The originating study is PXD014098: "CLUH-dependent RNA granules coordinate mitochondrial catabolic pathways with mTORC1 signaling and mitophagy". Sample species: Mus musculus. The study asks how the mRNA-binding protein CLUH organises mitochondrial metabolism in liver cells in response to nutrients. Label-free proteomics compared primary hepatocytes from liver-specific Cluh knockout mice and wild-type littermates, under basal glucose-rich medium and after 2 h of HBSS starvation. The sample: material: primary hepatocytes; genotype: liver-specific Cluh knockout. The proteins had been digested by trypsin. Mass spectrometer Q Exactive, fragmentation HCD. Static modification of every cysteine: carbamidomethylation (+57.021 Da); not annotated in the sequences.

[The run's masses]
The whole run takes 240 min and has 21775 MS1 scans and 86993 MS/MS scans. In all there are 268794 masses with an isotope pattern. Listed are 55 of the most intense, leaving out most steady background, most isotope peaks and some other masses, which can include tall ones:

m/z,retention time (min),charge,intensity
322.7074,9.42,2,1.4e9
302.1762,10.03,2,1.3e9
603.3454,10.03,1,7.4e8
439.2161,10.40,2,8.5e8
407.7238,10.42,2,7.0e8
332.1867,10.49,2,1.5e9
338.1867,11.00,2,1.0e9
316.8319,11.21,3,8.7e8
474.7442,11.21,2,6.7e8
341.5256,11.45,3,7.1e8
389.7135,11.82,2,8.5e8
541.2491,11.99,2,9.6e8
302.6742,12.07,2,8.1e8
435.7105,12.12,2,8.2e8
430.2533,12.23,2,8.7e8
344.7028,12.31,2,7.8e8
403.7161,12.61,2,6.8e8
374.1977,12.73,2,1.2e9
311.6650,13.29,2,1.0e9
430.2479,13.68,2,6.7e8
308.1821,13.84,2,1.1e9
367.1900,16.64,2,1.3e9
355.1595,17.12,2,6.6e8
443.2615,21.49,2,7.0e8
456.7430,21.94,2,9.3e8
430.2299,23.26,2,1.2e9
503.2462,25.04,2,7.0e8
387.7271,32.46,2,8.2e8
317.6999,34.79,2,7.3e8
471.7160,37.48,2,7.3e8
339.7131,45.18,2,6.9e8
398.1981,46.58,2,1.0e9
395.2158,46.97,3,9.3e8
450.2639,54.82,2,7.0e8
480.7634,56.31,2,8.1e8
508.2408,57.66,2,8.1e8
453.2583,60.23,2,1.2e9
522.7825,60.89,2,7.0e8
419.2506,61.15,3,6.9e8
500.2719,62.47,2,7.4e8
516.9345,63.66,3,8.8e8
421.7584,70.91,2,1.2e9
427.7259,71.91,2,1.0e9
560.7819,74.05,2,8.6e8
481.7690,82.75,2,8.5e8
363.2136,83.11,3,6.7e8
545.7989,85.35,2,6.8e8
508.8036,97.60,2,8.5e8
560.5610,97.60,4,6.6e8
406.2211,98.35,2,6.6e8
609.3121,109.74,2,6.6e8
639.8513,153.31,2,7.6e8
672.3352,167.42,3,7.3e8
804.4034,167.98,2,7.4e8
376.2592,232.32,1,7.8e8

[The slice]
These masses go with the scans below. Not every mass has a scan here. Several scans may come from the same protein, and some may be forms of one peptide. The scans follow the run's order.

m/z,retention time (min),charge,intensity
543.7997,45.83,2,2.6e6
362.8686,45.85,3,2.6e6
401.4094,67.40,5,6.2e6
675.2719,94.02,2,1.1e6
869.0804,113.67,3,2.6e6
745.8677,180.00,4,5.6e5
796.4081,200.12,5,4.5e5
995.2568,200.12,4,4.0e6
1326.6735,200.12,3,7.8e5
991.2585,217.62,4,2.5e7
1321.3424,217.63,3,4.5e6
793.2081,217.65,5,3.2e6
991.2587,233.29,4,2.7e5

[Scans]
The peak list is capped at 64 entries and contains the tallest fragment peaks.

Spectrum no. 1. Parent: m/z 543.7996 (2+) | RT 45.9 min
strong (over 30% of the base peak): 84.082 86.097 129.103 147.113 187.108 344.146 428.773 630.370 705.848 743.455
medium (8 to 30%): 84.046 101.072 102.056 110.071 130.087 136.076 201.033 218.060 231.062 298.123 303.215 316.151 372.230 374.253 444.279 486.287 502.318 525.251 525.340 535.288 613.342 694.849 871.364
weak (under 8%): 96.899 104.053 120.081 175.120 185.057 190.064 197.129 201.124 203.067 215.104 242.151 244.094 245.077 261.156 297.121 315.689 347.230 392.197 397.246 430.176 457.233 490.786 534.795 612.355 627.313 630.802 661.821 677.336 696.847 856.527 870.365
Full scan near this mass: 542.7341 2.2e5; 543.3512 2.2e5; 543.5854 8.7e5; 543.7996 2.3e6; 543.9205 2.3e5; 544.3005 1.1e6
Fragment matches:
imm L/I: 86.10
y_5: 630.37
b_3: 344.15
y_1-H2O: 129.10
y_1: 147.11
y_6: 743.46
imm K-NH3: 84.08
y_7++: 428.77
b_2: 231.06
y_1-NH3: 130.09
imm Q: 101.07
y_6++: 372.23
y_5-NH3: 613.34
y_3: 374.25
y_8++: 486.29
imm Q-NH3: 84.05
y_2: 303.22
prec-NH3++: 535.29
a_3: 316.15
prec-H2O++: 534.80
a_2: 203.07
y_5++: 315.69
b_4: 457.23
int LQ: 242.15
Shortlist:
* DDLLQQARK: confident, 99%
Source protein: E3 ubiquitin-protein ligase AMFR (Amfr, Q9R049)

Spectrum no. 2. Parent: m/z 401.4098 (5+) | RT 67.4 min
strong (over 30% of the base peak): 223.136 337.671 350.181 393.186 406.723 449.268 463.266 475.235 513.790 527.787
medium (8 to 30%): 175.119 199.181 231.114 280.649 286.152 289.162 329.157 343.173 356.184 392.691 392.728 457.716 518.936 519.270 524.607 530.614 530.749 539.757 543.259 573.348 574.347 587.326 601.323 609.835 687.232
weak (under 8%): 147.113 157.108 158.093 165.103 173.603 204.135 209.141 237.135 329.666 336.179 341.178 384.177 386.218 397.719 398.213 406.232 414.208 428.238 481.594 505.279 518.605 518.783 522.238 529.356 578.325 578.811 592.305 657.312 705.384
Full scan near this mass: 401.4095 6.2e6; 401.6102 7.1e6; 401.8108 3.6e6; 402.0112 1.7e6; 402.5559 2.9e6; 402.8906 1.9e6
Fragment matches: nothing assigned
Shortlist: none found

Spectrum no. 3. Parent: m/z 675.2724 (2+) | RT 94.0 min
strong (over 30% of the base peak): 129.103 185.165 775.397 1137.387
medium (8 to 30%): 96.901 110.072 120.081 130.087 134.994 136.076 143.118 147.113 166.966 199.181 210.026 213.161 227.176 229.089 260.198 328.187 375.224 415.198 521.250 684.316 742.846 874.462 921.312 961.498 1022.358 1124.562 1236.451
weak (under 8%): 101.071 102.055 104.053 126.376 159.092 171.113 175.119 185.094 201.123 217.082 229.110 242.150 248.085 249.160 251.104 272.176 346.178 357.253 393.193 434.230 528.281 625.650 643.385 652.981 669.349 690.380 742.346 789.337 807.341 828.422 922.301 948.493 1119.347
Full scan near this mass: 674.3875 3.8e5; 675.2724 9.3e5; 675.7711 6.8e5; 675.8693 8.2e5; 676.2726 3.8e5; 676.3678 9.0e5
Fragment matches: nothing assigned
Shortlist: unassigned

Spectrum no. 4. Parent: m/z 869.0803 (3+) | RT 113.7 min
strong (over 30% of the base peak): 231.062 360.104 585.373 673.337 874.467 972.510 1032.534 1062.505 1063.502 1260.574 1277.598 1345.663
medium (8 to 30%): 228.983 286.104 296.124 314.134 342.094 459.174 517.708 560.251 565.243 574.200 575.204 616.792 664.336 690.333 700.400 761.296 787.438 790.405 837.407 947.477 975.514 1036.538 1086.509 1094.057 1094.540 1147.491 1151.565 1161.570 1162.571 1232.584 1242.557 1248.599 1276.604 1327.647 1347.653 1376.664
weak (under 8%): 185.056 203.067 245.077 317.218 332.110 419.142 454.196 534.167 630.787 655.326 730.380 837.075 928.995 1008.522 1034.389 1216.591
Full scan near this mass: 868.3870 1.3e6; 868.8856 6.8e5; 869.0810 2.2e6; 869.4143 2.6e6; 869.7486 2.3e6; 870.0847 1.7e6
Fragment matches:
b_12: 1260.57
y_5: 585.37
y_13: 1345.66
y_13++: 673.34
int EDD: 360.10
y_10: 1032.53
y_8: 874.47
int DD: 231.06
y_18++: 972.51
y_20++: 1036.54
y_11 iso1: 1162.57
b_11: 1147.49
y_22++: 1151.57
y_11: 1161.57
y_7: 787.44
y_21++: 1094.06
y_13-H2O++: 664.34
b_10++: 517.71
y_12: 1248.60
a_12: 1232.58
int PSE-H2O: 296.12
y_6: 700.40
y_9: 975.51
b_3-H2O: 286.10
y_13-H2O: 1327.65
b_12-H2O: 1242.56
int EDD-H2O: 342.09
b_11-H2O++: 565.24
int PSE: 314.13
int SD-H2O: 185.06
y_17++: 929.00
b_5: 534.17
int SD: 203.07
b_12++: 630.79
int ED: 245.08
int SED: 332.11
b_4: 419.14
Shortlist:
* SSEDDGASERLLPSEGTSSDPVTLR: confident, 99%
Source protein: E3 ubiquitin-protein ligase AMFR (Amfr, Q9R049)

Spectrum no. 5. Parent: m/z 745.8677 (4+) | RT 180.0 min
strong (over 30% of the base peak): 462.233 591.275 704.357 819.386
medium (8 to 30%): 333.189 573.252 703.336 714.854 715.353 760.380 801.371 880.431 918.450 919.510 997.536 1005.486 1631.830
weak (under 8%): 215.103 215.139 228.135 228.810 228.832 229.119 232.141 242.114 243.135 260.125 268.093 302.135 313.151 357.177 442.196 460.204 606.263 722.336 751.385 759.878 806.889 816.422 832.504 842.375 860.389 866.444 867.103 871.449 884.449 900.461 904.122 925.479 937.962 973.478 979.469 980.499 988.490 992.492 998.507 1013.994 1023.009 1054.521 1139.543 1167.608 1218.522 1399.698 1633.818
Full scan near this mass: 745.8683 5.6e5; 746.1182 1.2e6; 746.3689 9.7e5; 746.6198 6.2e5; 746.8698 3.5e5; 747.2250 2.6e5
Fragment matches:
y_7: 819.39
y_5: 591.28
y_4: 462.23
y_6: 704.36
y_8: 918.45
y_3: 333.19
b_15: 1631.83
b_13++: 703.34
y_9: 1005.49
y_7-H2O: 801.37
b_15++: 816.42
b_4-H2O: 313.15
b_19++: 988.49
b_19-H2O++: 979.47
b_18++: 937.96
b_14++: 759.88
int LE-CO: 215.14
b_9-H2O: 860.39
int TAE: 302.14
b_5: 460.20
int LE: 243.14
b_3: 260.13
y_2: 232.14
b_3-H2O: 242.11
int DL: 229.12
int LGAD: 357.18
int VD: 215.10
b_5-H2O: 442.20
y_16++: 866.44
b_17-H2O++: 871.45
b_20-H2O++: 1023.01
b_10-H2O: 973.48
Shortlist:
* TGTAEMSSILEERILGADTSVDLEETGR: confident, 99%
Source protein: ATP synthase F(1) complex subunit alpha, mitochondrial (Atp5f1a, Q03265)

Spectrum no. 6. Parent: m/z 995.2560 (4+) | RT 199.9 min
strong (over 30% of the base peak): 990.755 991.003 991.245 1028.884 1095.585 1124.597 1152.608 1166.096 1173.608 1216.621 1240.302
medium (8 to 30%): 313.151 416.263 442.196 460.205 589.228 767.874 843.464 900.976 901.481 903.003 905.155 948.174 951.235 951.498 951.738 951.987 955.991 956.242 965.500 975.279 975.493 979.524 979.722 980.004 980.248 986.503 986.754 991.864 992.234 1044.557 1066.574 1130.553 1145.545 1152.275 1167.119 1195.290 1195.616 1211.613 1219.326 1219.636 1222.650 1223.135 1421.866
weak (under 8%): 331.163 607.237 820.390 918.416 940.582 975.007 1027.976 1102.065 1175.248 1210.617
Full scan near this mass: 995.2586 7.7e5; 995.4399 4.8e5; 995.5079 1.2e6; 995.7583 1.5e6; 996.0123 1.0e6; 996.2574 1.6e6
Fragment matches:
prec-NH3++++: 991.00
prec-H2O++++: 990.76
y_33+++: 1173.61
y_34+++: 1216.62
y_32+++: 1124.60
y_23++: 1166.10
y_31+++: 1095.59
y_35+++: 1240.30
y_29+++: 1028.88
y_4: 416.26
y_20++: 1044.56
b_4-H2O: 313.15
y_27+++: 948.17
y_16++: 843.46
b_5-H2O: 442.20
y_30+++: 1066.57
y_26+++: 905.16
b_5: 460.21
b_14++: 767.87
y_17++ iso1: 901.48
b_6-H2O: 589.23
y_17++: 900.98
b_4: 331.16
y_21++: 1102.07
b_6: 607.24
Shortlist:
* TGTAEM(ox)SSILEERILGADTSVDLEETGRVLSIGDGIAR: fairly confident, 90%
Source protein: ATP synthase F(1) complex subunit alpha, mitochondrial (Atp5f1a, Q03265)

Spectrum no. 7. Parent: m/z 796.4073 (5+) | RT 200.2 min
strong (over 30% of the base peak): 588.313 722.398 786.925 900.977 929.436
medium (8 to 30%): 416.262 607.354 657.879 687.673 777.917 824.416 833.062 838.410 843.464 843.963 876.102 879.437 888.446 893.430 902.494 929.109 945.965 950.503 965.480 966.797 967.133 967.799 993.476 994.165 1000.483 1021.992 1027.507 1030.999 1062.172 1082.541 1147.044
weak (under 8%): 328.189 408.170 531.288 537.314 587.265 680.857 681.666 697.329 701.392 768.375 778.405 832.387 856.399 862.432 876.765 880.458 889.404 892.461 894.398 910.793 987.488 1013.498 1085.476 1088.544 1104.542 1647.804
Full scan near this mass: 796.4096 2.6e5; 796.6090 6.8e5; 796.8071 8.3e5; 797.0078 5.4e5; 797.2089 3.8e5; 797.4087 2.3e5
Same neutral mass as scan 6, in a different charge state and at about the same time. The peaks in common include that scan's y_4, y_16++ and y_17++.
Fragment matches:
y_17++: 900.98
y_6: 588.31
y_15++: 786.93
y_14++: 722.40
y_16++ iso1: 843.96
y_4: 416.26
y_13++: 657.88
y_12++: 607.35
b_15++: 824.42
b_20-H2O++: 1031.00
b_22++: 1147.04
y_18++: 950.50
b_28+++: 993.48
y_16++: 843.46
b_17-H2O++: 879.44
b_17++: 888.45
b_18++: 945.97
y_15-H2O++: 777.92
b_19-H2O++: 987.49
y_5: 531.29
b_9: 894.40
b_15: 1647.80
y_7: 701.39
y_15-NH3++: 778.41
y_17-NH3++: 892.46
int VDL: 328.19
Shortlist:
* TGTAEM(ox)SSILEERILGADTSVDLEETGRVLSIGDGIAR: fairly confident, 90%
Source protein: ATP synthase F(1) complex subunit alpha, mitochondrial (Atp5f1a, Q03265)

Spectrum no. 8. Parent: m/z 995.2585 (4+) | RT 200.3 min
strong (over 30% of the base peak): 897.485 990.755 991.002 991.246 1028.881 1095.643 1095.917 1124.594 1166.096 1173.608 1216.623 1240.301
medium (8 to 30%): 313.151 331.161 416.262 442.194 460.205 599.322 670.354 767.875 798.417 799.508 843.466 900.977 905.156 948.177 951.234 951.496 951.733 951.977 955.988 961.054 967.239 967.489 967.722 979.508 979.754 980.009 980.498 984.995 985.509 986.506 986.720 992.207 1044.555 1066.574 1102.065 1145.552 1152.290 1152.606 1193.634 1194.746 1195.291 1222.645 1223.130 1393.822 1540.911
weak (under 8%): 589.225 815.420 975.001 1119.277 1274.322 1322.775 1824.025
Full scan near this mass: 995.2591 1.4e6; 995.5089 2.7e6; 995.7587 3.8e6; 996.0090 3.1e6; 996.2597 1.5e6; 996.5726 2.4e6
Same neutral mass as scan 7, in a different charge state and at about the same time. Recurring here: scan 7's y_4, y_16++ and y_17++.
Fragment matches:
prec-NH3++++ iso1: 991.25
prec-NH3++++: 991.00
y_32+++: 1124.59
y_34+++: 1216.62
y_33+++: 1173.61
prec-H2O++++: 990.76
y_23++: 1166.10
y_29+++: 1028.88
y_35+++: 1240.30
y_30+++: 1066.57
y_27+++: 948.18
y_4: 416.26
y_20++: 1044.56
y_16++: 843.47
b_4-H2O: 313.15
b_5-H2O: 442.19
y_21++: 1102.07
b_5: 460.21
y_24++: 1222.65
b_14++: 767.88
y_19-NH3++: 985.51
y_17++: 900.98
y_26+++: 905.16
b_4: 331.16
y_24+++: 815.42
b_6-H2O: 589.23
Shortlist:
* TGTAEM(ox)SSILEERILGADTSVDLEETGRVLSIGDGIAR: fairly confident, 90%
Source protein: ATP synthase F(1) complex subunit alpha, mitochondrial (Atp5f1a, Q03265)

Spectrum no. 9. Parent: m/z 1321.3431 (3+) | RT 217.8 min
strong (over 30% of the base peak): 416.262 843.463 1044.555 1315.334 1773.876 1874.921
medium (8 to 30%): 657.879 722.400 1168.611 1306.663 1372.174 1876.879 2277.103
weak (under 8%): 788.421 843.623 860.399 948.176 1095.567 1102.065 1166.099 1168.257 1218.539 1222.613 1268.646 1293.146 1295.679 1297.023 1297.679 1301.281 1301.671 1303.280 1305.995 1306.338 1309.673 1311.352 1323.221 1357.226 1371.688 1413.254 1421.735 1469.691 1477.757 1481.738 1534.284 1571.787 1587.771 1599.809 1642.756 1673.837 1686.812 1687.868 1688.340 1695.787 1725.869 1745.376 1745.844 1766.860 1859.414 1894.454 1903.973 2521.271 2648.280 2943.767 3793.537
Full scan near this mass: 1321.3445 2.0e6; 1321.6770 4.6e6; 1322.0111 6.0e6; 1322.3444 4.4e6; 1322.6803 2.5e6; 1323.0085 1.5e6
Compared with scan 6, this peptide measures about 15.99 Da lighter. The peaks in common include that scan's y_4, y_16++, y_20++, y_21++ and y_23++.
Fragment matches:
y_4: 416.26
b_34++: 1773.88
y_16++: 843.46
y_20++: 1044.56
prec-H2O+++: 1315.33
b_18: 1874.92
b_22: 2277.10
y_13++: 657.88
y_14++: 722.40
y_27++: 1421.74
y_21++: 1102.07
y_23++: 1166.10
b_37++: 1894.45
y_8: 788.42
y_26++: 1357.23
y_29-NH3++: 1534.28
y_24++: 1222.61
y_27-NH3++: 1413.25
b_32++: 1687.87
y_28-NH3++: 1477.76
y_36+++: 1268.65
b_28++: 1481.74
b_30++: 1587.77
b_25: 2648.28
Shortlist:
* TGTAEMSSILEERILGADTSVDLEETGRVLSIGDGIAR: fairly confident, 90%
Source protein: ATP synthase F(1) complex subunit alpha, mitochondrial (Atp5f1a, Q03265)

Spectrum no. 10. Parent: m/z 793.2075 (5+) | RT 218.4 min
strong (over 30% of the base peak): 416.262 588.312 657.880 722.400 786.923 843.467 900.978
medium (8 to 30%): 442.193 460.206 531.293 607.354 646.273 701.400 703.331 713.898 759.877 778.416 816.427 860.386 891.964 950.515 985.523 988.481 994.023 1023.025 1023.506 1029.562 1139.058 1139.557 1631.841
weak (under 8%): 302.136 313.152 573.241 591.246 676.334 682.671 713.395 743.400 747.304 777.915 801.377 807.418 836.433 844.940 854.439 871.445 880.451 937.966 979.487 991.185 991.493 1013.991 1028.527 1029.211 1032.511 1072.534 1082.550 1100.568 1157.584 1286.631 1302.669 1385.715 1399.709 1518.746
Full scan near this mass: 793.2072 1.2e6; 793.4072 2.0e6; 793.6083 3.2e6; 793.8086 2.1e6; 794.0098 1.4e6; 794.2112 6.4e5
Same neutral mass as scan 9, at another charge. Shared peaks include that scan's y_4, y_13++, y_14++ and y_16++.
Fragment matches:
y_17++: 900.98
y_15++: 786.92
y_6: 588.31
y_14++: 722.40
y_16++: 843.47
y_13++: 657.88
y_4: 416.26
y_12++: 607.35
y_18++: 950.52
y_5: 531.29
b_15++: 816.43
b_14++: 759.88
b_20-NH3++: 1023.51
b_15: 1631.84
b_22++ iso1: 1139.56
y_19++: 994.02
y_7: 701.40
b_5: 460.21
y_15-NH3++: 778.42
b_19++: 988.48
b_13++: 703.33
y_17-H2O++: 891.96
b_9-H2O: 860.39
y_19-NH3++: 985.52
b_22++: 1139.06
b_5-H2O: 442.19
y_14-NH3++: 713.90
y_15-H2O++: 777.92
b_4-H2O: 313.15
b_14: 1518.75
b_10: 991.49
b_18++: 937.97
y_23-NH3++: 1157.58
b_17-H2O++: 871.45
y_14-H2O++: 713.40
b_19-H2O++: 979.49
int TAE: 302.14
b_6: 591.25
y_28+++: 991.19
b_15-H2O++: 807.42
b_6-H2O: 573.24
b_16++: 844.94
b_17++: 880.45
b_8-H2O: 747.30
b_21-H2O++: 1072.53
Shortlist:
* TGTAEMSSILEERILGADTSVDLEETGRVLSIGDGIAR: confident, 99%
Source protein: ATP synthase F(1) complex subunit alpha, mitochondrial (Atp5f1a, Q03265)

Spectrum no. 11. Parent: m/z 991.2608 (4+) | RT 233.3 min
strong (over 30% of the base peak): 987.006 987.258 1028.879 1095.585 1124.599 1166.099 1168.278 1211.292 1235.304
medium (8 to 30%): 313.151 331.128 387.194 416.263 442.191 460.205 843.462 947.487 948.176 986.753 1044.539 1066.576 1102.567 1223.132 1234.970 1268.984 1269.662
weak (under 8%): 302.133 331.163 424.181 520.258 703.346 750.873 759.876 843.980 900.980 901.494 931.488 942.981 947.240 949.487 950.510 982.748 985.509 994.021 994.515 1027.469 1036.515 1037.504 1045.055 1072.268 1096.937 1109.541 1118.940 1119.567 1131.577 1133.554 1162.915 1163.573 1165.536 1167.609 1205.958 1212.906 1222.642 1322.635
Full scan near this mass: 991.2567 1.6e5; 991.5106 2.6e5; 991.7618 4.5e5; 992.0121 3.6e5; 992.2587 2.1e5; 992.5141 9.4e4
The same neutral mass as scan 9, in a different charge state, but 16 min later. Shared peaks include that scan's y_4, y_16++, y_20++ and y_23++.
Fragment matches:
y_35+++ iso1: 1235.30
y_33+++: 1168.28
y_32+++: 1124.60
y_34+++: 1211.29
y_31+++: 1095.59
prec-NH3++++: 987.01
y_23++: 1166.10
y_29+++: 1028.88
prec-NH3++++ iso1: 987.26
y_35+++: 1234.97
b_5-H2O: 442.19
y_4: 416.26
prec-H2O++++: 986.75
y_27+++: 948.18
b_4-H2O: 313.15
y_16++: 843.46
b_5: 460.21
y_30+++: 1066.58
y_20++: 1044.54
y_19++ iso1: 994.52
b_4: 331.16
b_14-H2O++: 750.87
b_13++: 703.35
y_24++: 1222.64
y_18++: 950.51
y_19-NH3++: 985.51
b_14++: 759.88
y_17++: 900.98
int TAE: 302.13
y_19++: 994.02
Shortlist:
* TGTAEMSSILEERILGADTSVDLEETGRVLSIGDGIAR: fairly confident, 90%
Source protein: ATP synthase F(1) complex subunit alpha, mitochondrial (Atp5f1a, Q03265)

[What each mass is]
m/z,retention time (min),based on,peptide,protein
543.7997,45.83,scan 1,DDLLQQARK,Amfr
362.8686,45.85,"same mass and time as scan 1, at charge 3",DDLLQQARK,Amfr
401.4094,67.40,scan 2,unknown,-
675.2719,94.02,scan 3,unknown,-
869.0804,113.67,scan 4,SSEDDGASERLLPSEGTSSDPVTLR,Amfr
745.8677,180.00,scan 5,TGTAEMSSILEERILGADTSVDLEETGR,Atp5f1a
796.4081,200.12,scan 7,TGTAEM(ox)SSILEERILGADTSVDLEETGRVLSIGDGIAR,Atp5f1a
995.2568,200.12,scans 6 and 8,TGTAEM(ox)SSILEERILGADTSVDLEETGRVLSIGDGIAR,Atp5f1a
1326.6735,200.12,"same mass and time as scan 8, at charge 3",TGTAEM(ox)SSILEERILGADTSVDLEETGRVLSIGDGIAR,Atp5f1a
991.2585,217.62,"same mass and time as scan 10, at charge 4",TGTAEMSSILEERILGADTSVDLEETGRVLSIGDGIAR,Atp5f1a
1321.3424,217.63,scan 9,TGTAEMSSILEERILGADTSVDLEETGRVLSIGDGIAR,Atp5f1a
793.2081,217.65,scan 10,TGTAEMSSILEERILGADTSVDLEETGRVLSIGDGIAR,Atp5f1a
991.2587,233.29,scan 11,TGTAEMSSILEERILGADTSVDLEETGRVLSIGDGIAR,Atp5f1a

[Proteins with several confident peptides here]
- Scans 1 and 4: 2 peptides of E3 ubiquitin-protein ligase AMFR (Amfr, Q9R049). These scans cover residues 587-595 and 601-625 of its 643 residues.
- Scans 5, 6, 7, 8, 9, 10 and 11: 2 peptides of ATP synthase F(1) complex subunit alpha, mitochondrial (Atp5f1a, Q03265). These scans cover residues 46-83 of its 553 residues.